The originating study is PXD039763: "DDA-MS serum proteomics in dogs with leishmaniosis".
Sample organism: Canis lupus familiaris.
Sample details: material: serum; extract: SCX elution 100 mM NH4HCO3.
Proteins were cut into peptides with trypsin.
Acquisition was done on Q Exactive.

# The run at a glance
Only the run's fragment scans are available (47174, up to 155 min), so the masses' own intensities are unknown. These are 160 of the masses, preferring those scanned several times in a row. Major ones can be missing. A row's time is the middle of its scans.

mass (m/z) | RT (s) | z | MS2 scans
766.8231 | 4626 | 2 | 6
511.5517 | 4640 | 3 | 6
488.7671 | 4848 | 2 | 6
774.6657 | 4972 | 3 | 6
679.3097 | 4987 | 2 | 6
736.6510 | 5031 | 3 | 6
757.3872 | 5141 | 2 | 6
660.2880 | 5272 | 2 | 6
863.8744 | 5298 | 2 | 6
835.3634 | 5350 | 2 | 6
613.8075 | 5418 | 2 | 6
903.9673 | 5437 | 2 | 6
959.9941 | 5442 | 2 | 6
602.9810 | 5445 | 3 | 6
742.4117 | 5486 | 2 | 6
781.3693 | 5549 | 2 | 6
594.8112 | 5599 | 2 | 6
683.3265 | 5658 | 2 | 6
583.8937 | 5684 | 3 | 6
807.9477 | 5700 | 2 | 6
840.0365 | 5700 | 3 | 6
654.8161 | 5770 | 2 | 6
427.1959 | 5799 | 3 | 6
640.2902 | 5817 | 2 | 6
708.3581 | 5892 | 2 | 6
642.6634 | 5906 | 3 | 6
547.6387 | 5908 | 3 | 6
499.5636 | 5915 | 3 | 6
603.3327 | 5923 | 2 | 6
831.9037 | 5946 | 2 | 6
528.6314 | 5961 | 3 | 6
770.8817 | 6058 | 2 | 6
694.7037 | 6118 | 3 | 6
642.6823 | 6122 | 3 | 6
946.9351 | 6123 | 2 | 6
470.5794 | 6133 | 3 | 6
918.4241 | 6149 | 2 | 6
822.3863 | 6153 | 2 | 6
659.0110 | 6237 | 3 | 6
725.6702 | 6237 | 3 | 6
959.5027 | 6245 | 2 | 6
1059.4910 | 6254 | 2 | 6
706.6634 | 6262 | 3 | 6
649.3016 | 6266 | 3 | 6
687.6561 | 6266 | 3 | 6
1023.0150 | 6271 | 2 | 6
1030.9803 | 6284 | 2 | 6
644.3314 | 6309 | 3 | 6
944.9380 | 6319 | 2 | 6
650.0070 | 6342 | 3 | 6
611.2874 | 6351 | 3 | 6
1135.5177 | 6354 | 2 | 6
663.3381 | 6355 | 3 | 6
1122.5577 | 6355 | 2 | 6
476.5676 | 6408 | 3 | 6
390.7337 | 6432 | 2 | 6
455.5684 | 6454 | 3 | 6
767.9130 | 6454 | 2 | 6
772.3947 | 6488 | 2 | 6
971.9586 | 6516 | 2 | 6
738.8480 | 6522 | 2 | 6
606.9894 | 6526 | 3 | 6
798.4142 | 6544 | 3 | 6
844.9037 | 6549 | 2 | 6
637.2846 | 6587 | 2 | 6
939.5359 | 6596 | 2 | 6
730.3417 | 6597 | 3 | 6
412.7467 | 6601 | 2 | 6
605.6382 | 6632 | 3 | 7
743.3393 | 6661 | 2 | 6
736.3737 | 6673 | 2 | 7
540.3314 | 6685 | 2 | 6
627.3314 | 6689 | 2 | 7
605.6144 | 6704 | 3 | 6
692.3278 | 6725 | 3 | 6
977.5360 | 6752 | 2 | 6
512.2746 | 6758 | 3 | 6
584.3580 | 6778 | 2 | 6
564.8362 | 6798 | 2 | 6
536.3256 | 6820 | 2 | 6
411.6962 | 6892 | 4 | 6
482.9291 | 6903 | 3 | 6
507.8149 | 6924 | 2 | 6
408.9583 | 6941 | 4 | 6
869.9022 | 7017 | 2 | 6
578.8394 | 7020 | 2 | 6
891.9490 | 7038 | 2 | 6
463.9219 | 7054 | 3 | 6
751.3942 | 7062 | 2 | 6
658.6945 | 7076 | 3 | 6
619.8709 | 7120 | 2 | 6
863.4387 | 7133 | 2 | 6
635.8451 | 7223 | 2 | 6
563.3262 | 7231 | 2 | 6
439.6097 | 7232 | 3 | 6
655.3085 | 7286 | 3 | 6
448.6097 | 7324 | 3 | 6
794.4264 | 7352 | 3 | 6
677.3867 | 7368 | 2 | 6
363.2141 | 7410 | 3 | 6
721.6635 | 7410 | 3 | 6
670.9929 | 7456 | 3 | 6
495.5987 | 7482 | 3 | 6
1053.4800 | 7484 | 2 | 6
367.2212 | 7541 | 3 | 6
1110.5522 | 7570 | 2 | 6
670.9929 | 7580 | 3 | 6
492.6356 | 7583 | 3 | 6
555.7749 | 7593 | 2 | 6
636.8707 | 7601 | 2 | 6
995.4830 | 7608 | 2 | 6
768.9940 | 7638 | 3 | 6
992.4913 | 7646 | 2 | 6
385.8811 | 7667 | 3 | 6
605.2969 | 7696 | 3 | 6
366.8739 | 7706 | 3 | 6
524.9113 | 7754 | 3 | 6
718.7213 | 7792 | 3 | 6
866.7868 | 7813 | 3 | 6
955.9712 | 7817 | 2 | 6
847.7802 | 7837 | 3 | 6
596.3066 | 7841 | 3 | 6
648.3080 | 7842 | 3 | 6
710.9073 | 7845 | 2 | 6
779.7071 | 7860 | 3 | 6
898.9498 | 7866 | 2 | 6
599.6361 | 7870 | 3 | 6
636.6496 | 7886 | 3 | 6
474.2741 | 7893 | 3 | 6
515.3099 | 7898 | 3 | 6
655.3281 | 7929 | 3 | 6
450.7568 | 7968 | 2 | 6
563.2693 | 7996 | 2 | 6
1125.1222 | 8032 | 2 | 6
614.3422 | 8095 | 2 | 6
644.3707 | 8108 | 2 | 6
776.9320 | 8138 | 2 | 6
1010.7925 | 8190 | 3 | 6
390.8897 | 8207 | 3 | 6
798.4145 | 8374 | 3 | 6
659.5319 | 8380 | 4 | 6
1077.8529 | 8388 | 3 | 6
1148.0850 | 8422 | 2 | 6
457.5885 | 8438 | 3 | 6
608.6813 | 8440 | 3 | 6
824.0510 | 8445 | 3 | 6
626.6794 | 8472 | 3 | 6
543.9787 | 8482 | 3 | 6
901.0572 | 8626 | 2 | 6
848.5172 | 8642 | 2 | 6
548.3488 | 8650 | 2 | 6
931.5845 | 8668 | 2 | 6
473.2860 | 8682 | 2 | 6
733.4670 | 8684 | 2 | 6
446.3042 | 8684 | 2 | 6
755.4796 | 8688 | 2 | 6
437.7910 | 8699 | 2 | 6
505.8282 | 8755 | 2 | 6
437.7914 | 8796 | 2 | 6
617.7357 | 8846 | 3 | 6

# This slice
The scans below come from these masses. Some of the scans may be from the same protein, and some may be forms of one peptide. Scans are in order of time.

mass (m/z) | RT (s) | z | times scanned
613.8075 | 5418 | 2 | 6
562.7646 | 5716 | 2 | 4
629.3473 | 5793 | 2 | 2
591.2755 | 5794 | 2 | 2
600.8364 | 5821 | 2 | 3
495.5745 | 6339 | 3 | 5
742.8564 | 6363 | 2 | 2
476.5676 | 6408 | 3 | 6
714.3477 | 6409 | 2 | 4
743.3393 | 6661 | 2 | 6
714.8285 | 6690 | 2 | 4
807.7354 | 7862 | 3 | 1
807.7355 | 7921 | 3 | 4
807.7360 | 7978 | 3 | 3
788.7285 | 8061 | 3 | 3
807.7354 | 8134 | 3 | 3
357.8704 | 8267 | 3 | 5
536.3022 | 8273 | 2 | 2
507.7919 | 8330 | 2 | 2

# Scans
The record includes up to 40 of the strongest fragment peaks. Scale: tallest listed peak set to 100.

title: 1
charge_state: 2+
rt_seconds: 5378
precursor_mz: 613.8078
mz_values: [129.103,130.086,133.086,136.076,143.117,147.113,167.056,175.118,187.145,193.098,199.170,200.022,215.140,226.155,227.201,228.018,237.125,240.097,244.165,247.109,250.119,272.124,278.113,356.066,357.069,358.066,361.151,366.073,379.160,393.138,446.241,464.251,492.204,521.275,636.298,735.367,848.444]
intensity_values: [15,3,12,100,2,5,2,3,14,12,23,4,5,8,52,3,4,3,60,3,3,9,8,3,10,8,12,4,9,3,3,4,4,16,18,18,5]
Fragment ions:
| m/z | ion |
|---|---|
| 129.103 | y1-H2O |
| 130.086 | y1-NH3 |
| 136.076 | imm Y |
| 147.113 | y1 |
| 187.145 | internal-TL-CO |
| 215.140 | internal-TL |
| 226.155 | y2-H2O |
| 244.165 | y2 |
| 250.119 | a3 |
| 272.124 | internal-VD(cam) |
| 278.113 | b3 |
| 361.151 | b4-H2O |
| 379.160 | b4 |
| 393.138 | internal-D(cam)GY |
| 446.241 | y4-H2O |
| 464.251 | y4 |
| 636.298 | y5 |
| 735.367 | y6 |
| 848.444 | y7 |
Candidates, best first:
1) GGYTLVD(cam)GYPK (65%)

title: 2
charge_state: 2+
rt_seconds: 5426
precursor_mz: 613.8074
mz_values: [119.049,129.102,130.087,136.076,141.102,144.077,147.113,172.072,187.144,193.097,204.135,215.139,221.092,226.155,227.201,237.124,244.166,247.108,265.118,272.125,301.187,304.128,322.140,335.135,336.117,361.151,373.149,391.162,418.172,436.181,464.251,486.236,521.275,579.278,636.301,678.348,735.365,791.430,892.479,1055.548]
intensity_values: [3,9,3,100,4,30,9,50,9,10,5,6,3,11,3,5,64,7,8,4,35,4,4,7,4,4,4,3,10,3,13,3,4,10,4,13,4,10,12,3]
Fragment ions:
| m/z | ion |
|---|---|
| 129.102 | y1-H2O |
| 130.087 | y1-NH3 |
| 136.076 | imm Y |
| 144.077 | a2 |
| 147.113 | y1 |
| 172.072 | b2 |
| 187.144 | internal-TL-CO |
| 193.097 | internal-GY-CO |
| 215.139 | internal-TL |
| 221.092 | internal-GY |
| 226.155 | y2-H2O |
| 237.124 | internal-YT-CO |
| 244.166 | y2 |
| 247.108 | internal-YT-H2O |
| 265.118 | internal-YT |
| 272.125 | internal-VDG |
| 304.128 | internal-GYT-H2O |
| 322.140 | internal-GYT |
| 335.135 | b3 |
| 336.117 | internal-DGY |
| 418.172 | b4-H2O |
| 436.181 | b4 |
| 464.251 | y4 |
| 579.278 | y5 |
| 678.348 | y6 |
| 791.430 | y7 |
| 892.479 | y8 |
| 1055.548 | y9 |
Candidates, best first:
1) (cam)-GGYTLVDGYPK (70%)

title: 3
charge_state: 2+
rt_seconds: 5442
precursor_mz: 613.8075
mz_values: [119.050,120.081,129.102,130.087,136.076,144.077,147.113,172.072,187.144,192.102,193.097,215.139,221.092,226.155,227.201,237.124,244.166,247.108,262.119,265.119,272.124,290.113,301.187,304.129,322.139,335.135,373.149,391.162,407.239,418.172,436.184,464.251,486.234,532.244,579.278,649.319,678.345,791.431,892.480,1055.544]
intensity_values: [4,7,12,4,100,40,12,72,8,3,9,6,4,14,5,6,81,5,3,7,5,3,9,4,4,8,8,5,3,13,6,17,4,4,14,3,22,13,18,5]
Fragment ions:
| m/z | ion |
|---|---|
| 129.102 | y1-H2O |
| 130.087 | y1-NH3 |
| 136.076 | imm Y |
| 144.077 | a2 |
| 147.113 | y1 |
| 172.072 | b2 |
| 187.144 | internal-TL-CO |
| 193.097 | internal-GY-CO |
| 215.139 | internal-TL |
| 221.092 | internal-GY |
| 226.155 | y2-H2O |
| 237.124 | internal-YT-CO |
| 244.166 | y2 |
| 247.108 | internal-YT-H2O |
| 265.119 | internal-YT |
| 272.124 | internal-VDG |
| 304.129 | internal-GYT-H2O |
| 322.139 | internal-GYT |
| 335.135 | b3 |
| 418.172 | b4-H2O |
| 436.184 | b4 |
| 464.251 | y4 |
| 579.278 | y5 |
| 678.345 | y6 |
| 791.431 | y7 |
| 892.480 | y8 |
| 1055.544 | y9 |
Candidates, best first:
1) (cam)-GGYTLVDGYPK (70%)

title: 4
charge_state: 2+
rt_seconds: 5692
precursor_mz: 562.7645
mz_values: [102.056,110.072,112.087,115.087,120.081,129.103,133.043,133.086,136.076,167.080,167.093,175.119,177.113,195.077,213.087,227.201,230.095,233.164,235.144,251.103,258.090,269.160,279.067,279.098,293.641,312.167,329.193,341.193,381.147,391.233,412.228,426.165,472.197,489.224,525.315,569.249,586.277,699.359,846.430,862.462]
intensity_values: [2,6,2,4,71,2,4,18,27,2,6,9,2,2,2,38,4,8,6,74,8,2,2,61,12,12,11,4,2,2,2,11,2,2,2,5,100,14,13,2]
Fragment ions:
| m/z | ion |
|---|---|
| 112.087 | imm R-NH3 |
| 120.081 | imm F |
| 133.043 | imm C(cam) |
| 136.076 | imm Y |
| 175.119 | y1 |
| 230.095 | internal-PC(cam)-CO |
| 251.103 | a2 |
| 258.090 | internal-PC(cam) |
| 279.098 | b2 |
| 293.641 | y5++ |
| 312.167 | y3-NH3 |
| 329.193 | y3 |
| 426.165 | b3 |
| 472.197 | y4-NH3 |
| 489.224 | y4 |
| 569.249 | y5-NH3 |
| 586.277 | y5 |
| 699.359 | y6 |
| 846.430 | y7 |
Candidates, best first:
1) DYFIPC(cam)PGR (99%)

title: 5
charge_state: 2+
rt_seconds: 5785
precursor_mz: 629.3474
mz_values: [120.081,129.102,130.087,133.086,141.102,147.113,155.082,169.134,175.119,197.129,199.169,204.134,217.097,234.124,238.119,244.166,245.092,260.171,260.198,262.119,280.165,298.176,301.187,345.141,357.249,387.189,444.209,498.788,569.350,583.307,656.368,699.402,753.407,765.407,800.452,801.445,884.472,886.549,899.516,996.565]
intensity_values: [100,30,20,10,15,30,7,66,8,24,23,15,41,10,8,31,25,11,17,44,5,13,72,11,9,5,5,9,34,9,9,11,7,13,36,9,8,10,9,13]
Fragment ions:
| m/z | ion |
|---|---|
| 120.081 | imm F |
| 129.102 | y1-H2O |
| 130.087 | y1-NH3 |
| 147.113 | y1 |
| 169.134 | internal-PV-CO |
| 197.129 | internal-PV |
| 234.124 | a2 |
| 244.166 | y2 |
| 245.092 | b2-NH3 |
| 262.119 | b2 |
| 280.165 | internal-PVT-H2O |
| 298.176 | internal-PVT |
| 345.141 | internal-TGE(cam) |
| 357.249 | y3 |
| 444.209 | internal-VTGE(cam) |
| 498.788 | y9++ |
| 699.402 | y6 |
| 800.452 | y7 |
| 899.516 | y8 |
| 996.565 | y9 |
Candidates, best first:
1) FNPVTGE(cam)VLPK (70%)

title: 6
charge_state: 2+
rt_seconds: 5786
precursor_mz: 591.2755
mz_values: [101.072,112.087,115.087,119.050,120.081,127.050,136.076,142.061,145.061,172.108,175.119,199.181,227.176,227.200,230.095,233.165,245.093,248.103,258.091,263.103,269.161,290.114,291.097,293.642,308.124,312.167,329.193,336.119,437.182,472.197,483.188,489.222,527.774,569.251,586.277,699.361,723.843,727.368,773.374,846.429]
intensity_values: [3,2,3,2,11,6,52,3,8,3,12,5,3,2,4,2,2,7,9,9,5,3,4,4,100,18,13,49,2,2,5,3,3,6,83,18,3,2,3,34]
Against scan 4, the neutral mass is about 57.02 Da heavier. Shared peaks include scan 4's y1, y3, y4, y5, y5++, y6 and y7. Moved by the same mass: that scan's b2 to 336.119, b3 to 483.188.
Fragment ions:
| m/z | ion |
|---|---|
| 112.087 | imm R-NH3 |
| 120.081 | imm F |
| 136.076 | imm Y |
| 145.061 | a1 |
| 175.119 | y1 |
| 230.095 | internal-PC(cam)-CO |
| 258.091 | internal-PC(cam) |
| 293.642 | y5++ |
| 308.124 | a2 |
| 312.167 | y3-NH3 |
| 329.193 | y3 |
| 336.119 | b2 |
| 472.197 | y4-NH3 |
| 483.188 | b3 |
| 489.222 | y4 |
| 569.251 | y5-NH3 |
| 586.277 | y5 |
| 699.361 | y6 |
| 846.429 | y7 |
Candidates, best first:
1) (cam)-DYFIPC(cam)PGR (60%)
2) D(cam)YFIPC(cam)PGR (10%)

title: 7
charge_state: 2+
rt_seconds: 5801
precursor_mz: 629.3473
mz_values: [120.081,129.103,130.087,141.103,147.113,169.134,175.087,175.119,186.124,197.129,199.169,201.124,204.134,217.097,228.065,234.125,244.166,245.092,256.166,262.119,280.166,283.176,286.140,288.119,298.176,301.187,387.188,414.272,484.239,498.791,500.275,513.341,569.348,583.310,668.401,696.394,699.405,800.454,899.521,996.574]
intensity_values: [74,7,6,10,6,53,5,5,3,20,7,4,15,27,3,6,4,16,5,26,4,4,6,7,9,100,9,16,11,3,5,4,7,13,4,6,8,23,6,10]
Fragment ions: no ion series assigned
Candidates, best first: not identified

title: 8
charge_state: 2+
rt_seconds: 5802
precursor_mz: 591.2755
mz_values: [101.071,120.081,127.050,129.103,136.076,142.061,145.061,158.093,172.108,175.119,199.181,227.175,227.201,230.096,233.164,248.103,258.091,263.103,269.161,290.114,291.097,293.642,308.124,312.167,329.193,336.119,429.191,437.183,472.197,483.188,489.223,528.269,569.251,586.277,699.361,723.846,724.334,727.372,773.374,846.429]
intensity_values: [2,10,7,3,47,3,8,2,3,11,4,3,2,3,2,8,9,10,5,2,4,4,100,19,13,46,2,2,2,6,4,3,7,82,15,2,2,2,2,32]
Against scan 4, the neutral mass is about 57.02 Da heavier. The peaks in common include that scan's y1, y3, y4, y5, y5++, y6 and y7. Shifted by that mass: that scan's b2 to 336.119, b3 to 483.188.
Fragment ions:
| m/z | ion |
|---|---|
| 120.081 | imm F |
| 136.076 | imm Y |
| 145.061 | a1 |
| 158.093 | y1-NH3 |
| 175.119 | y1 |
| 230.096 | internal-PC(cam)-CO |
| 258.091 | internal-PC(cam) |
| 293.642 | y5++ |
| 308.124 | a2 |
| 312.167 | y3-NH3 |
| 329.193 | y3 |
| 336.119 | b2 |
| 472.197 | y4-NH3 |
| 483.188 | b3 |
| 489.223 | y4 |
| 569.251 | y5-NH3 |
| 586.277 | y5 |
| 699.361 | y6 |
| 846.429 | y7 |
Candidates, best first:
1) (cam)-DYFIPC(cam)PGR (60%)
2) D(cam)YFIPC(cam)PGR (10%)

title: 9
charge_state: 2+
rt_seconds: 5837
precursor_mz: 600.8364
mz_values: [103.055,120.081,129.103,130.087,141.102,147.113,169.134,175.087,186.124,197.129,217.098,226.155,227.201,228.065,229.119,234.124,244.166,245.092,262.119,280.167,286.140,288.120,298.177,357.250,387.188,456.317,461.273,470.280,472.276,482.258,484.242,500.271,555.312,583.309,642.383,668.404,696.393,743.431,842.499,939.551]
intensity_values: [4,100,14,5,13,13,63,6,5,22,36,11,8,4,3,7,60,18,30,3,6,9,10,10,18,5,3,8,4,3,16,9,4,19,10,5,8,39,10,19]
Fragment ions:
| m/z | ion |
|---|---|
| 120.081 | imm F |
| 129.103 | y1-H2O |
| 130.087 | y1-NH3 |
| 147.113 | y1 |
| 169.134 | internal-PV-CO |
| 197.129 | internal-PV |
| 226.155 | y2-H2O |
| 229.119 | internal-EV |
| 234.124 | a2 |
| 244.166 | y2 |
| 245.092 | b2-NH3 |
| 262.119 | b2 |
| 280.167 | internal-PVT-H2O |
| 286.140 | internal-GEV |
| 288.120 | internal-TGE |
| 298.177 | internal-PVT |
| 357.250 | y3 |
| 387.188 | internal-VTGE |
| 456.317 | y4 |
| 461.273 | y9-H2O++ |
| 470.280 | y9++ |
| 484.242 | internal-PVTGE |
| 583.309 | internal-PVTGEV |
| 642.383 | y6 |
| 743.431 | y7 |
| 842.499 | y8 |
| 939.551 | y9 |
Candidates, best first:
1) FNPVTGEVLPK (99%)

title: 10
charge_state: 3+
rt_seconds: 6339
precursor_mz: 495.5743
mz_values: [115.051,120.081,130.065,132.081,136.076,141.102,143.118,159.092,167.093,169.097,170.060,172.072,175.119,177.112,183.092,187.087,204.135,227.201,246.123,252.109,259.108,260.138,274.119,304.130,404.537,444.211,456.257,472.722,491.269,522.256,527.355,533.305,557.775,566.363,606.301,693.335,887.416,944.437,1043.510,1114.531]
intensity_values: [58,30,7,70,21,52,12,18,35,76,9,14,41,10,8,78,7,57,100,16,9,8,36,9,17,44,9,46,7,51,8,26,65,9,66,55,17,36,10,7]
Fragment ions:
| m/z | ion |
|---|---|
| 141.102 | internal-PA-CO |
| 159.092 | imm W |
| 169.097 | internal-PA |
| 175.119 | y1 |
| 246.123 | a2 |
| 252.109 | internal-GH(cam) |
| 274.119 | b2 |
| 404.537 | y11+++ |
| 444.211 | y7++ |
| 472.722 | y8++ |
| 522.256 | y9++ |
| 533.305 | y5 |
| 557.775 | y10++ |
| 606.301 | y11++ |
| 693.335 | y6 |
| 887.416 | y7 |
| 944.437 | y8 |
| 1043.510 | y9 |
Candidates, best first:
1) SWPAVGH(cam)C(cam)SSALR (90%)

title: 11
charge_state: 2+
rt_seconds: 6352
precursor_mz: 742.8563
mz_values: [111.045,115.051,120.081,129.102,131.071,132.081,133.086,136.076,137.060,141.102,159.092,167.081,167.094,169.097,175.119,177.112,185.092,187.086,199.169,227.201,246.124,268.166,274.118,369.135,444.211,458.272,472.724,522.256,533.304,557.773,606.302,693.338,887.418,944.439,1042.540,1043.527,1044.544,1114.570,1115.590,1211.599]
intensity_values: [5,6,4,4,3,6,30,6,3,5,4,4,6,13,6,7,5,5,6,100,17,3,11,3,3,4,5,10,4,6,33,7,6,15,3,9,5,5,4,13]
The same neutral mass as scan 10, in a different charge state and at about the same time. The peaks in common include scan 10's y6, y7, y7++, y8, y8++, y9++, y10++ and y11++.
Fragment ions:
| m/z | ion |
|---|---|
| 159.092 | imm W |
| 175.119 | y1 |
| 246.124 | a2 |
| 268.166 | internal-PAV |
| 274.118 | b2 |
| 444.211 | y7++ |
| 472.724 | y8++ |
| 522.256 | y9++ |
| 533.304 | y5 |
| 557.773 | y10++ |
| 606.302 | y11++ |
| 693.338 | y6 |
| 887.418 | y7 |
| 944.439 | y8 |
| 1211.599 | y11 |
Candidates, best first:
1) SWPAVGH(cam)C(cam)SSALR (90%)

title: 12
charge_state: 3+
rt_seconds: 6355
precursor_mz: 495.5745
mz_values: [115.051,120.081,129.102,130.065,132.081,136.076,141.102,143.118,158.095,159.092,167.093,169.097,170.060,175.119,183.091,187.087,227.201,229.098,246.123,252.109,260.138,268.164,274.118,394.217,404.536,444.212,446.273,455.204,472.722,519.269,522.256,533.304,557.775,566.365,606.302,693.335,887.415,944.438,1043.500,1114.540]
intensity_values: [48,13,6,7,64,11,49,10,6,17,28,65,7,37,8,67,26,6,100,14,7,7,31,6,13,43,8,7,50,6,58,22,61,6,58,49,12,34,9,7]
Same precursor as scan 10 and at about the same time. Shared peaks include that scan's y7++, y8, y8++, y9, y9++, y10++, y11++ and y11+++.
Fragment ions:
| m/z | ion |
|---|---|
| 141.102 | internal-PA-CO |
| 158.095 | y1-NH3 |
| 159.092 | imm W |
| 169.097 | internal-PA |
| 175.119 | y1 |
| 246.123 | a2 |
| 252.109 | internal-GH(cam) |
| 268.164 | internal-PAV |
| 274.118 | b2 |
| 404.536 | y11+++ |
| 444.212 | y7++ |
| 446.273 | y4 |
| 472.722 | y8++ |
| 519.269 | internal-PAVGH(cam) |
| 522.256 | y9++ |
| 533.304 | y5 |
| 557.775 | y10++ |
| 606.302 | y11++ |
| 693.335 | y6 |
| 887.415 | y7 |
| 944.438 | y8 |
| 1043.500 | y9 |
| 1114.540 | y10 |
Candidates, best first:
1) SWPAVGH(cam)C(cam)SSALR (90%)

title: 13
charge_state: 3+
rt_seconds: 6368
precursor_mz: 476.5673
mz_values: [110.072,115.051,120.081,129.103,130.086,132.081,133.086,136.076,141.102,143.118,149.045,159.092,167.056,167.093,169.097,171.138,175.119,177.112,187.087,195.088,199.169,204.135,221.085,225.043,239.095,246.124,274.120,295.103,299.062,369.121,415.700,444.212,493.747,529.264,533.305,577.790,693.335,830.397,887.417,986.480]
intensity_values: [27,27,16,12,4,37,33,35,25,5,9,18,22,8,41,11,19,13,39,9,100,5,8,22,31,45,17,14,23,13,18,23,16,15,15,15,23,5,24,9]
Compared with scan 11, the neutral mass is about 57.02 Da lighter. The peaks in common include that scan's b2, y1, y5 and y6. Shifted by that mass, divided by the ion's charge: that scan's y7 to 830.397, y7++ to 415.700, y8 to 887.417, y8++ to 444.212, y9++ to 493.747.
Fragment ions:
| m/z | ion |
|---|---|
| 110.072 | imm H |
| 159.092 | imm W |
| 175.119 | y1 |
| 246.124 | a2 |
| 274.120 | b2 |
| 415.700 | y7++ |
| 444.212 | y8++ |
| 493.747 | y9++ |
| 529.264 | y10++ |
| 533.305 | y5 |
| 577.790 | y11++ |
| 693.335 | y6 |
| 830.397 | y7 |
| 887.417 | y8 |
| 986.480 | y9 |
Candidates, best first:
1) SWPAVGHC(cam)SSALR (99%)

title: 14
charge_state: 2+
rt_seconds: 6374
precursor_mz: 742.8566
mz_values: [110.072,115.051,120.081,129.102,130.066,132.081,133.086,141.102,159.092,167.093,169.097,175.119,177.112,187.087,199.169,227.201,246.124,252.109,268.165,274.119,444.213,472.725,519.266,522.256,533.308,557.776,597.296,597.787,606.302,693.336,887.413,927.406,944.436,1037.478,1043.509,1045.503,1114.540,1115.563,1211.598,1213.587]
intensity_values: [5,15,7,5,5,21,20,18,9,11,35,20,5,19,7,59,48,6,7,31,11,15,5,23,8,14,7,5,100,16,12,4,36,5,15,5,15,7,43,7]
Same precursor as scan 11 and at about the same time. Recurring here: scan 11's y7, y7++, y8, y8++, y9++, y10++, y11 and y11++.
Fragment ions:
| m/z | ion |
|---|---|
| 110.072 | imm H |
| 141.102 | internal-PA-CO |
| 159.092 | imm W |
| 169.097 | internal-PA |
| 175.119 | y1 |
| 246.124 | a2 |
| 252.109 | internal-GH(cam) |
| 268.165 | internal-PAV |
| 274.119 | b2 |
| 444.213 | y7++ |
| 472.725 | y8++ |
| 519.266 | internal-PAVGH(cam) |
| 522.256 | y9++ |
| 533.308 | y5 |
| 557.776 | y10++ |
| 597.296 | y11-H2O++ |
| 597.787 | y11-NH3++ |
| 606.302 | y11++ |
| 693.336 | y6 |
| 887.413 | y7 |
| 927.406 | y8-NH3 |
| 944.436 | y8 |
| 1043.509 | y9 |
| 1114.540 | y10 |
| 1211.598 | y11 |
Candidates, best first:
1) SWPAVGH(cam)C(cam)SSALR (90%)

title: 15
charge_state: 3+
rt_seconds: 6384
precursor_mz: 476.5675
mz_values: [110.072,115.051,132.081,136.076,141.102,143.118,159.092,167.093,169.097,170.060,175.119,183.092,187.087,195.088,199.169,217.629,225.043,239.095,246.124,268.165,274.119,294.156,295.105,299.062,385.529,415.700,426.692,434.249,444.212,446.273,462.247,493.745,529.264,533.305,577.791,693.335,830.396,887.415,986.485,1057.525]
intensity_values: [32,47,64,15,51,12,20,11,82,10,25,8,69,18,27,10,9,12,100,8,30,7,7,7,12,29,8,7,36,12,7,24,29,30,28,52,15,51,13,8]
Same precursor as scan 13 and at about the same time. Shared peaks include scan 13's y7, y7++, y8, y8++, y9, y9++, y10++ and y11++.
Fragment ions:
| m/z | ion |
|---|---|
| 110.072 | imm H |
| 141.102 | internal-PA-CO |
| 159.092 | imm W |
| 167.093 | internal-GH-CO |
| 169.097 | internal-PA |
| 175.119 | y1 |
| 195.088 | internal-GH |
| 246.124 | a2 |
| 268.165 | internal-PAV |
| 274.119 | b2 |
| 294.156 | internal-VGH |
| 385.529 | y11+++ |
| 415.700 | y7++ |
| 444.212 | y8++ |
| 446.273 | y4 |
| 462.247 | internal-PAVGH |
| 493.745 | y9++ |
| 529.264 | y10++ |
| 533.305 | y5 |
| 577.791 | y11++ |
| 693.335 | y6 |
| 830.396 | y7 |
| 887.415 | y8 |
| 986.485 | y9 |
| 1057.525 | y10 |
Candidates, best first:
1) SWPAVGHC(cam)SSALR (99%)

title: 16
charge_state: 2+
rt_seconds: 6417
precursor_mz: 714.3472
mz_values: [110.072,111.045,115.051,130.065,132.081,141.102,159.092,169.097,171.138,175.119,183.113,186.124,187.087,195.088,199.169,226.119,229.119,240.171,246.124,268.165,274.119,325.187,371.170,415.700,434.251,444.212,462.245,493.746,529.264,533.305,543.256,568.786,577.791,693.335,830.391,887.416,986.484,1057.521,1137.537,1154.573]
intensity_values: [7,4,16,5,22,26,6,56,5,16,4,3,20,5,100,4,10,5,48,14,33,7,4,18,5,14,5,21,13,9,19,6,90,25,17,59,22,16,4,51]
The same neutral mass as scan 13, at another charge. Shared peaks include scan 13's y7, y7++, y8, y8++, y9, y9++, y10++ and y11++.
Fragment ions:
| m/z | ion |
|---|---|
| 110.072 | imm H |
| 141.102 | internal-PA-CO |
| 159.092 | imm W |
| 169.097 | internal-PA |
| 175.119 | y1 |
| 195.088 | internal-GH |
| 246.124 | a2 |
| 268.165 | internal-PAV |
| 274.119 | b2 |
| 325.187 | internal-PAVG |
| 371.170 | b3 |
| 415.700 | y7++ |
| 444.212 | y8++ |
| 462.245 | internal-PAVGH |
| 493.746 | y9++ |
| 529.264 | y10++ |
| 533.305 | y5 |
| 568.786 | y11-H2O++ |
| 577.791 | y11++ |
| 693.335 | y6 |
| 830.391 | y7 |
| 887.416 | y8 |
| 986.484 | y9 |
| 1057.521 | y10 |
| 1137.537 | y11-NH3 |
| 1154.573 | y11 |
Candidates, best first:
1) SWPAVGHC(cam)SSALR (99%)

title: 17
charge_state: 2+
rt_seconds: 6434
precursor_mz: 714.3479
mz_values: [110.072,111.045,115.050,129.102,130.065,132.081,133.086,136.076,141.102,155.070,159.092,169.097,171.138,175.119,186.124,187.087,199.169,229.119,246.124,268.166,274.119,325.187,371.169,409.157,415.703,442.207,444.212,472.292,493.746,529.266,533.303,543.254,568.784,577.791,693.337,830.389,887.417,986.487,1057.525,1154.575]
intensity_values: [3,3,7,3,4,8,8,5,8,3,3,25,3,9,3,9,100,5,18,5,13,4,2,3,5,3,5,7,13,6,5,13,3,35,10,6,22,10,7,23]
The same neutral mass as scan 15, in a different charge state. The peaks in common include scan 15's y7++, y8, y8++, y9, y9++, y10, y10++ and y11++.
Fragment ions:
| m/z | ion |
|---|---|
| 110.072 | imm H |
| 141.102 | internal-PA-CO |
| 159.092 | imm W |
| 169.097 | internal-PA |
| 175.119 | y1 |
| 246.124 | a2 |
| 268.166 | internal-PAV |
| 274.119 | b2 |
| 325.187 | internal-PAVG |
| 371.169 | b3 |
| 415.703 | y7++ |
| 442.207 | b4 |
| 444.212 | y8++ |
| 493.746 | y9++ |
| 529.266 | y10++ |
| 533.303 | y5 |
| 568.784 | y11-H2O++ |
| 577.791 | y11++ |
| 693.337 | y6 |
| 830.389 | y7 |
| 887.417 | y8 |
| 986.487 | y9 |
| 1057.525 | y10 |
| 1154.575 | y11 |
Candidates, best first:
1) SWPAVGHC(cam)SSALR (99%)

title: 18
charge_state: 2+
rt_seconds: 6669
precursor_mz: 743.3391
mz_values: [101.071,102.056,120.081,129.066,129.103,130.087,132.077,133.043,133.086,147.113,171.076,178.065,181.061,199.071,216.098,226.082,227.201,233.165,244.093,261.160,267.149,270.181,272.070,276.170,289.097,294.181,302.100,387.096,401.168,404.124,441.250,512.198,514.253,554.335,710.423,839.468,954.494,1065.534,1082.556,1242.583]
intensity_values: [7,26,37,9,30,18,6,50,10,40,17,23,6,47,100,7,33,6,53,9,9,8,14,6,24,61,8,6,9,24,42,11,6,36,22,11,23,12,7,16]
Fragment ions:
| m/z | ion |
|---|---|
| 101.071 | imm Q |
| 102.056 | imm E |
| 120.081 | imm F |
| 129.103 | y1-H2O |
| 130.087 | y1-NH3 |
| 133.043 | imm C(cam) |
| 147.113 | y1 |
| 216.098 | a2 |
| 226.082 | b2-H2O |
| 233.165 | internal-LF-CO |
| 244.093 | b2 |
| 261.160 | internal-LF |
| 270.181 | internal-GVL |
| 276.170 | y2-H2O |
| 289.097 | internal-C(cam)Q |
| 294.181 | y2 |
| 302.100 | internal-DEG |
| 401.168 | internal-DEGV |
| 404.124 | b3 |
| 441.250 | y3 |
| 554.335 | y4 |
| 710.423 | y6 |
| 839.468 | y7 |
| 954.494 | y8 |
| 1065.534 | y9-NH3 |
| 1082.556 | y9 |
| 1242.583 | y10 |
Candidates, best first:
1) GE(cam)C(cam)QDEGVLFFK (40%)
2) (cam)-GEC(cam)QDEGVLFFK (30%)

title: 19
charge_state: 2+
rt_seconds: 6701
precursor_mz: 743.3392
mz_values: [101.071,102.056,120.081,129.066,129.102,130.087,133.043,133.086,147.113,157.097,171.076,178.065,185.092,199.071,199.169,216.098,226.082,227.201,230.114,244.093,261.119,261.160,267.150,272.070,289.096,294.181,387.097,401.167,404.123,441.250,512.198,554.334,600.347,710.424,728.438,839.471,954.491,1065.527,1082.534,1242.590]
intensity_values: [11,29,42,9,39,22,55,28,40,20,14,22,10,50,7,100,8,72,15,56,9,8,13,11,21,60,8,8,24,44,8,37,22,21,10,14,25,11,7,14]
Fragment ions:
| m/z | ion |
|---|---|
| 101.071 | imm Q |
| 102.056 | imm E |
| 120.081 | imm F |
| 129.102 | y1-H2O |
| 130.087 | y1-NH3 |
| 133.043 | imm C(cam) |
| 147.113 | y1 |
| 157.097 | internal-GV |
| 216.098 | a2 |
| 226.082 | b2-H2O |
| 244.093 | b2 |
| 261.160 | internal-LF |
| 289.096 | internal-C(cam)Q |
| 294.181 | y2 |
| 401.167 | internal-DEGV |
| 404.123 | b3 |
| 441.250 | y3 |
| 554.334 | y4 |
| 710.424 | y6 |
| 839.471 | y7 |
| 954.491 | y8 |
| 1065.527 | y9-NH3 |
| 1242.590 | y10 |
Candidates, best first:
1) GE(cam)C(cam)QDEGVLFFK (40%)
2) (cam)-GEC(cam)QDEGVLFFK (30%)

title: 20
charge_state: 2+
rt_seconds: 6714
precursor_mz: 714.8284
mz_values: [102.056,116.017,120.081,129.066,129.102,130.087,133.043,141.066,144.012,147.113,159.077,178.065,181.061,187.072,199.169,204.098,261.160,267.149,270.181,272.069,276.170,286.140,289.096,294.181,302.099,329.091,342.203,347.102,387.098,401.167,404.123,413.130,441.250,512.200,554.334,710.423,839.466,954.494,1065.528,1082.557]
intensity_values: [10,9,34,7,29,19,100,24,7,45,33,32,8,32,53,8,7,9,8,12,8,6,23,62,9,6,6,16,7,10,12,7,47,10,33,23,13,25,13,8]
Fragment ions:
| m/z | ion |
|---|---|
| 102.056 | imm E |
| 120.081 | imm F |
| 129.102 | y1-H2O |
| 130.087 | y1-NH3 |
| 133.043 | imm C(cam) |
| 147.113 | y1 |
| 159.077 | a2 |
| 187.072 | b2 |
| 261.160 | internal-LF |
| 270.181 | internal-GVL |
| 276.170 | y2-H2O |
| 286.140 | internal-EGV |
| 289.096 | internal-C(cam)Q |
| 294.181 | y2 |
| 302.099 | internal-DEG |
| 329.091 | b3-H2O |
| 347.102 | b3 |
| 401.167 | internal-DEGV |
| 404.123 | internal-C(cam)QD |
| 441.250 | y3 |
| 554.334 | y4 |
| 710.423 | y6 |
| 839.466 | y7 |
| 954.494 | y8 |
| 1065.528 | y9-NH3 |
| 1082.557 | y9 |
Candidates, best first:
1) GEC(cam)QDEGVLFFK (99%)

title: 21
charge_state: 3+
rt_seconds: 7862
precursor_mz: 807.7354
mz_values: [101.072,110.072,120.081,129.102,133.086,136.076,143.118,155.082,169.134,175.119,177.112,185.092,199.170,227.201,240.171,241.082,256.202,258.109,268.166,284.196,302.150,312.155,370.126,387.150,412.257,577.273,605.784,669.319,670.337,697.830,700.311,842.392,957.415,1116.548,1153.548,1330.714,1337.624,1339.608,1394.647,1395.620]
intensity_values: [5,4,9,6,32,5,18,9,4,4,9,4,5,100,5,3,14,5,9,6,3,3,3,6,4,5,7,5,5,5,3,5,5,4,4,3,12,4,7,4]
Fragment ions:
| m/z | ion |
|---|---|
| 101.072 | imm Q |
| 110.072 | imm H |
| 120.081 | imm F |
| 143.118 | a1 |
| 175.119 | y1 |
| 256.202 | a2 |
| 258.109 | internal-DAA |
| 268.166 | internal-PGI |
| 284.196 | b2 |
| 302.150 | internal-FPG |
| 312.155 | internal-PVD |
| 387.150 | internal-QEE |
| 412.257 | b3 |
| 577.273 | y10++ |
| 669.319 | y12++ |
| 670.337 | b5 |
| 700.311 | y5 |
| 842.392 | y7 |
| 957.415 | y8 |
| 1153.548 | y10 |
| 1337.624 | y12 |
Candidates, best first:
1) (cam)-LLQEEFPGIPSPVDAAVEC(cam)HR (35%)

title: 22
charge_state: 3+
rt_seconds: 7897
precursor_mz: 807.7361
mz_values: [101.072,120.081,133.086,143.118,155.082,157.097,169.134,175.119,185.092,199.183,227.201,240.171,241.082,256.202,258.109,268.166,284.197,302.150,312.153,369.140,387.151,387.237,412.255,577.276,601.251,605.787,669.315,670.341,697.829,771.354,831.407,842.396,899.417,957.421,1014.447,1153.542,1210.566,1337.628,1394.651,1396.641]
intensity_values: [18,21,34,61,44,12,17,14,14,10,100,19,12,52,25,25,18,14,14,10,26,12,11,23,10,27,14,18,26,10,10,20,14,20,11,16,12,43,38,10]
Fragment ions:
| m/z | ion |
|---|---|
| 101.072 | imm Q |
| 120.081 | imm F |
| 143.118 | a1 |
| 175.119 | y1 |
| 256.202 | a2 |
| 258.109 | internal-DAA |
| 268.166 | internal-PGI |
| 284.197 | b2 |
| 302.150 | internal-FPG |
| 312.153 | internal-PVD |
| 369.140 | internal-QEE-H2O |
| 387.151 | internal-QEE |
| 412.255 | b3 |
| 577.276 | y10++ |
| 601.251 | y4 |
| 669.315 | y12++ |
| 670.341 | b5 |
| 771.354 | y6 |
| 842.396 | y7 |
| 957.421 | y8 |
| 1153.542 | y10 |
| 1337.628 | y12 |
Candidates, best first:
1) (cam)-LLQEEFPGIPSPVDAAVEC(cam)HR (70%)

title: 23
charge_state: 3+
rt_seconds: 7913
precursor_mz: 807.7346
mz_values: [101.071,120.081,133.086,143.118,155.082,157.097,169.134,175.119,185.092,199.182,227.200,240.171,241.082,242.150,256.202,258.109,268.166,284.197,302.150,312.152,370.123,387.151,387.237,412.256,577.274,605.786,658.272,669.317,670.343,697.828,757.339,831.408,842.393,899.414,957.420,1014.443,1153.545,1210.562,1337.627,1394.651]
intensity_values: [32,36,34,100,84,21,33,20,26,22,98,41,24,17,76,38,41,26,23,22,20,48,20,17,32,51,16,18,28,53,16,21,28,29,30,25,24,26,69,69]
Fragment ions:
| m/z | ion |
|---|---|
| 101.071 | imm Q |
| 120.081 | imm F |
| 175.119 | y1 |
| 199.182 | a2 |
| 242.150 | internal-AAV |
| 258.109 | internal-DAA |
| 268.166 | internal-PGI |
| 302.150 | internal-FPG |
| 387.151 | internal-QEE |
| 605.786 | y10++ |
| 658.272 | y4 |
| 697.828 | y12++ |
| 757.339 | y5 |
| 831.408 | y15++ |
| 899.414 | y7 |
| 1014.443 | y8 |
| 1210.562 | y10 |
| 1394.651 | y12 |
Candidates, best first:
1) LLQEEFPGIPSPVDAAVEC(cam)H(cam)R (30%)
2) LLQEEFPGIPSPVDAAVE(cam)C(cam)HR (10%)

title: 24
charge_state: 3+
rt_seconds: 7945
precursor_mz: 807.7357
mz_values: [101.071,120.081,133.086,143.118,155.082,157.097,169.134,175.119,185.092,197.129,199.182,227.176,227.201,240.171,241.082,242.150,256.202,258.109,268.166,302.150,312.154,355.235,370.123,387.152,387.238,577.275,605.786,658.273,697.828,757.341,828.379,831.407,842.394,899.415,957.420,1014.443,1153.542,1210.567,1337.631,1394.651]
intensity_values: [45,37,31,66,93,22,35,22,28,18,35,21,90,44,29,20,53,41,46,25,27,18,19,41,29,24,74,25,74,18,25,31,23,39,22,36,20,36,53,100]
Fragment ions:
| m/z | ion |
|---|---|
| 101.071 | imm Q |
| 120.081 | imm F |
| 175.119 | y1 |
| 199.182 | a2 |
| 227.176 | b2 |
| 242.150 | internal-AAV |
| 258.109 | internal-DAA |
| 268.166 | internal-PGI |
| 302.150 | internal-FPG |
| 312.154 | internal-PVD |
| 355.235 | b3 |
| 387.152 | internal-QEE |
| 605.786 | y10++ |
| 658.273 | y4 |
| 697.828 | y12++ |
| 757.341 | y5 |
| 828.379 | y6 |
| 831.407 | y15++ |
| 899.415 | y7 |
| 1014.443 | y8 |
| 1210.567 | y10 |
| 1394.651 | y12 |
Candidates, best first:
1) LLQEEFPGIPSPVDAAVEC(cam)H(cam)R (55%)
2) LLQEEFPGIPSPVDAAVE(cam)C(cam)HR (15%)

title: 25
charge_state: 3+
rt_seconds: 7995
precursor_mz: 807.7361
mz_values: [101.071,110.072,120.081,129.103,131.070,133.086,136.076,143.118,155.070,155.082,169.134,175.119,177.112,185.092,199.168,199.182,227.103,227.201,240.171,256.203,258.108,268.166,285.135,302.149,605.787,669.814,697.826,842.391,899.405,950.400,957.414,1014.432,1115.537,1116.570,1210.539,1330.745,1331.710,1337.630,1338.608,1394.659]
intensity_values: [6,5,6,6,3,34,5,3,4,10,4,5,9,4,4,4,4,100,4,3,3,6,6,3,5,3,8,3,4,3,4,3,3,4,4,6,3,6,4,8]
Fragment ions:
| m/z | ion |
|---|---|
| 101.071 | imm Q |
| 110.072 | imm H |
| 120.081 | imm F |
| 175.119 | y1 |
| 199.182 | a2 |
| 605.787 | y10++ |
| 697.826 | y12++ |
| 899.405 | y7 |
| 1014.432 | y8 |
| 1115.537 | b20-NH3++ |
| 1210.539 | y10 |
| 1394.659 | y12 |
Candidates, best first:
1) LLQEEFPGIPSPVDAAVEC(cam)H(cam)R (20%)
2) LLQEEFPGIPSPVD(cam)AAVEC(cam)HR (10%)
3) LLQEEFPGIPSPVDAAVE(cam)C(cam)HR (5%)

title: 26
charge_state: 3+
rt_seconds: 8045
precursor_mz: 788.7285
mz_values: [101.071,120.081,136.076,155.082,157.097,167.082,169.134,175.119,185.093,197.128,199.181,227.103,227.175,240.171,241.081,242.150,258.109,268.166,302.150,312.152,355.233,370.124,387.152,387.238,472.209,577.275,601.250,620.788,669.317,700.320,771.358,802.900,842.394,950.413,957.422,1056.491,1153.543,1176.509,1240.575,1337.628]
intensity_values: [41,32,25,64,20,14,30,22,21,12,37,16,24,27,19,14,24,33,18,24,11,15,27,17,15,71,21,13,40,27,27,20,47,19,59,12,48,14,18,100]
Fragment ions:
| m/z | ion |
|---|---|
| 101.071 | imm Q |
| 120.081 | imm F |
| 155.082 | internal-PG |
| 157.097 | internal-PS-CO |
| 167.082 | internal-PS-H2O |
| 169.134 | internal-PV-CO |
| 175.119 | y1 |
| 185.093 | internal-PS |
| 197.128 | internal-PV |
| 199.181 | a2 |
| 227.175 | b2 |
| 242.150 | internal-LQ |
| 258.109 | internal-QE |
| 268.166 | internal-PGI |
| 302.150 | internal-FPG |
| 355.233 | b3 |
| 387.152 | internal-QEE |
| 472.209 | y3 |
| 577.275 | y10++ |
| 601.250 | y4 |
| 620.788 | y11++ |
| 669.317 | y12++ |
| 700.320 | y5 |
| 771.358 | y6 |
| 802.900 | y15++ |
| 842.394 | y7 |
| 957.422 | y8 |
| 1056.491 | y9 |
| 1153.543 | y10 |
| 1240.575 | y11 |
| 1337.628 | y12 |
Candidates, best first:
1) LLQEEFPGIPSPVDAAVEC(cam)HR (99%)

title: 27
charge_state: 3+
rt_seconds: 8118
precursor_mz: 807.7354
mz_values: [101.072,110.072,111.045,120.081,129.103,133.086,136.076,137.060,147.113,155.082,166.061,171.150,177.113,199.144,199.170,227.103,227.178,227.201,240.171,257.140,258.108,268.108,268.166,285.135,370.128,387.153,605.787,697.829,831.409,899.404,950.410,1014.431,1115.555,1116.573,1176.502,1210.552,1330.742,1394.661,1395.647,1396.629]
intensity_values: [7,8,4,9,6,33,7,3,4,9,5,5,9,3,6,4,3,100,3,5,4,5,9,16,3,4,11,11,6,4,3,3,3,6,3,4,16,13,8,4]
Fragment ions:
| m/z | ion |
|---|---|
| 101.072 | imm Q |
| 110.072 | imm H |
| 120.081 | imm F |
| 227.178 | b2 |
| 605.787 | y10++ |
| 697.829 | y12++ |
| 831.409 | y15++ |
| 899.404 | y7 |
| 1014.431 | y8 |
| 1210.552 | y10 |
| 1394.661 | y12 |
Candidates, best first:
1) LLQEEFPGIPSPVDAAVEC(cam)H(cam)R (30%)
2) LLQEEFPGIPSPVDAAVE(cam)C(cam)HR (10%)

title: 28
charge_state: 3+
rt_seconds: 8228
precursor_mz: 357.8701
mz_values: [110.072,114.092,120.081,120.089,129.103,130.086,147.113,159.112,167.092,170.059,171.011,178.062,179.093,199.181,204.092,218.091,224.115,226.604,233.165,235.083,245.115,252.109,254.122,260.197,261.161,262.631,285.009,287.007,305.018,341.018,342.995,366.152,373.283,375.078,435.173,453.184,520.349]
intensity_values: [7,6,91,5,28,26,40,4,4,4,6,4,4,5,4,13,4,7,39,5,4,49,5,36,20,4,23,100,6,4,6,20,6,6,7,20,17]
Fragment ions:
| m/z | ion |
|---|---|
| 110.072 | imm H |
| 120.081 | imm F |
| 129.103 | y1-H2O |
| 130.086 | y1-NH3 |
| 147.113 | y1 |
| 218.091 | b4-H2O++ |
| 224.115 | a2 |
| 233.165 | internal-FL-CO |
| 252.109 | b2 |
| 260.197 | y2 |
| 261.161 | internal-FL |
| 366.152 | b3 |
| 373.283 | y3 |
| 435.173 | b4-H2O |
| 453.184 | b4 |
| 520.349 | y4 |
Candidates, best first:
1) GH(cam)NSVFLLK (50%)
2) (cam)-GHNSVFLLK (20%)

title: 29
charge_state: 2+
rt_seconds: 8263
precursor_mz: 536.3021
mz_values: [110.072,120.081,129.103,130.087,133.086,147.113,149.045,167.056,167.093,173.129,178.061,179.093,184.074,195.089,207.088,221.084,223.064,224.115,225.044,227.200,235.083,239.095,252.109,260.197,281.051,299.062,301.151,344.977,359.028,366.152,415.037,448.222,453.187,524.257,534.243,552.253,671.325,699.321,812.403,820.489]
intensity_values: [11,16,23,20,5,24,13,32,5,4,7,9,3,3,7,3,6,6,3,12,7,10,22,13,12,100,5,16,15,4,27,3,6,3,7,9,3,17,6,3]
Fragment ions:
| m/z | ion |
|---|---|
| 110.072 | imm H |
| 120.081 | imm F |
| 129.103 | y1-H2O |
| 130.087 | y1-NH3 |
| 147.113 | y1 |
| 224.115 | a2 |
| 252.109 | b2 |
| 260.197 | y2 |
| 301.151 | internal-NSV |
| 366.152 | b3 |
| 448.222 | internal-NSVF |
| 453.187 | b4 |
| 524.257 | a5 |
| 534.243 | b5-H2O |
| 552.253 | b5 |
| 671.325 | a6 |
| 699.321 | b6 |
| 812.403 | b7 |
| 820.489 | y7 |
Candidates, best first:
1) (cam)-GHNSVFLLK (35%)
2) GH(cam)NSVFLLK (35%)

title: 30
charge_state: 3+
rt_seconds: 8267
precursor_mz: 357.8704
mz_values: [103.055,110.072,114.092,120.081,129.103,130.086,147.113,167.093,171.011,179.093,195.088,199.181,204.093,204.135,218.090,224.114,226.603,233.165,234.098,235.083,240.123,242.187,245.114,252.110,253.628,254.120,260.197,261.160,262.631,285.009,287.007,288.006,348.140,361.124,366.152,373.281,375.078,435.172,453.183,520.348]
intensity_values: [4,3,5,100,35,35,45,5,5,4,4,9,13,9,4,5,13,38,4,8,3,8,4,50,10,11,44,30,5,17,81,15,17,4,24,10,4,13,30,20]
Fragment ions:
| m/z | ion |
|---|---|
| 110.072 | imm H |
| 120.081 | imm F |
| 129.103 | y1-H2O |
| 130.086 | y1-NH3 |
| 147.113 | y1 |
| 218.090 | b4-H2O++ |
| 224.114 | a2 |
| 233.165 | internal-FL-CO |
| 234.098 | b2-H2O |
| 242.187 | y2-H2O |
| 252.110 | b2 |
| 260.197 | y2 |
| 261.160 | internal-FL |
| 348.140 | b3-H2O |
| 366.152 | b3 |
| 373.281 | y3 |
| 435.172 | b4-H2O |
| 453.183 | b4 |
| 520.348 | y4 |
Candidates, best first:
1) GH(cam)NSVFLLK (50%)
2) (cam)-GHNSVFLLK (25%)

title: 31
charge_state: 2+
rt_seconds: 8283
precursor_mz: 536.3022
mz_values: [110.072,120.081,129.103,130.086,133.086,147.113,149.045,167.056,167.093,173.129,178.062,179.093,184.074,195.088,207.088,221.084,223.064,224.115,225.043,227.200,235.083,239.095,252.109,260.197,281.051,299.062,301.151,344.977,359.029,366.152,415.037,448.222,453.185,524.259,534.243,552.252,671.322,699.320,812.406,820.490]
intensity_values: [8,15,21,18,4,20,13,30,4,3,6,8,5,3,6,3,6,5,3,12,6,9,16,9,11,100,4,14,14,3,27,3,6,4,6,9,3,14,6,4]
Fragment ions:
| m/z | ion |
|---|---|
| 110.072 | imm H |
| 120.081 | imm F |
| 129.103 | y1-H2O |
| 130.086 | y1-NH3 |
| 147.113 | y1 |
| 224.115 | a2 |
| 252.109 | b2 |
| 260.197 | y2 |
| 301.151 | internal-NSV |
| 366.152 | b3 |
| 448.222 | internal-NSVF |
| 453.185 | b4 |
| 524.259 | a5 |
| 534.243 | b5-H2O |
| 552.252 | b5 |
| 671.322 | a6 |
| 699.320 | b6 |
| 812.406 | b7 |
| 820.490 | y7 |
Candidates, best first:
1) GH(cam)NSVFLLK (40%)
2) (cam)-GHNSVFLLK (35%)

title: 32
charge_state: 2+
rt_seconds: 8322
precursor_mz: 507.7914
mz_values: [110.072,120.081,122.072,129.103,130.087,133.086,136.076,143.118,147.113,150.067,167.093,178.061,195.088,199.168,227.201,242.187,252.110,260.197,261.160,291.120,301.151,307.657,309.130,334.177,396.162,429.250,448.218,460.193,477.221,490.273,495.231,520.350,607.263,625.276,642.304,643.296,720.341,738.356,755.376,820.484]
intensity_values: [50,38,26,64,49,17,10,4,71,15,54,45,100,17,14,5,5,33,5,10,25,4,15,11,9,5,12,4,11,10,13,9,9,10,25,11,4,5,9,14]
Fragment ions:
| m/z | ion |
|---|---|
| 110.072 | imm H |
| 120.081 | imm F |
| 129.103 | y1-H2O |
| 130.087 | y1-NH3 |
| 147.113 | y1 |
| 167.093 | a2 |
| 195.088 | b2 |
| 242.187 | y2-H2O |
| 252.110 | internal-HN |
| 260.197 | y2 |
| 261.160 | internal-FL |
| 291.120 | b3-H2O |
| 301.151 | internal-NSV |
| 309.130 | b3 |
| 334.177 | internal-SVF |
| 396.162 | b4 |
| 448.218 | internal-NSVF |
| 477.221 | b5-H2O |
| 495.231 | b5 |
| 520.350 | y4 |
| 625.276 | b6-NH3 |
| 642.304 | b6 |
| 738.356 | b7-NH3 |
| 755.376 | b7 |
Candidates, best first:
1) GHNSVFLLK (99%)

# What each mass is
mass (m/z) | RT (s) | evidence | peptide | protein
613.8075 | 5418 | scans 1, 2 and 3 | (cam)-GGYTLVDGYPK (uncertain) | HPX, if the peptide is right
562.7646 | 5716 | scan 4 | DYFIPC(cam)PGR | HPX
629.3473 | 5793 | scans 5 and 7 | FNPVTGE(cam)VLPK (uncertain) | HPX, if the peptide is right
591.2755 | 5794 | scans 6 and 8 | (cam)-DYFIPC(cam)PGR (uncertain) | HPX, if the peptide is right
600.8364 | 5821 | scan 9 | FNPVTGEVLPK | HPX
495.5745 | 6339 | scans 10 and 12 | SWPAVGH(cam)C(cam)SSALR | HPX
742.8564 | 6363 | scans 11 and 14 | SWPAVGH(cam)C(cam)SSALR | HPX
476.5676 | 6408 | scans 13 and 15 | SWPAVGHC(cam)SSALR | HPX
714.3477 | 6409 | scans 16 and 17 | SWPAVGHC(cam)SSALR | HPX
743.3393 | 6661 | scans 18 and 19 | GE(cam)C(cam)QDEGVLFFK (only a guess) | HPX, if the peptide is right
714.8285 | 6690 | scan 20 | GEC(cam)QDEGVLFFK | HPX
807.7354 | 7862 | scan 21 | (cam)-LLQEEFPGIPSPVDAAVEC(cam)HR (only a guess) | HPX, if the peptide is right
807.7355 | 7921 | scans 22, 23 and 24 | (cam)-LLQEEFPGIPSPVDAAVEC(cam)HR (uncertain) | HPX, if the peptide is right
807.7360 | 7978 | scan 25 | LLQEEFPGIPSPVDAAVEC(cam)H(cam)R (only a guess) | HPX, if the peptide is right
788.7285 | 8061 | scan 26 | LLQEEFPGIPSPVDAAVEC(cam)HR | HPX
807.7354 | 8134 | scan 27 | LLQEEFPGIPSPVDAAVEC(cam)H(cam)R (only a guess) | HPX, if the peptide is right
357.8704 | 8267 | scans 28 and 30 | GH(cam)NSVFLLK (uncertain) | HPX, if the peptide is right
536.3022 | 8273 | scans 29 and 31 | GH(cam)NSVFLLK (only a guess) | HPX, if the peptide is right
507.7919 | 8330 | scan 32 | GHNSVFLLK | HPX

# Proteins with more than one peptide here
- Scans 4, 9, 10, 11, 12, 13, 14, 15, 16, 17, 20, 26 and 32: 6 peptides of Hemopexin (HPX, A0A8C0T7L3). These scans cover residues 100-108, 127-159, 177-189, 205-215 and 222-230 of its 458 residues. Scans 1, 2, 3, 5, 6, 8, 18, 19, 21, 22, 23, 24, 25, 27, 28, 29, 30 and 31 may belong here too.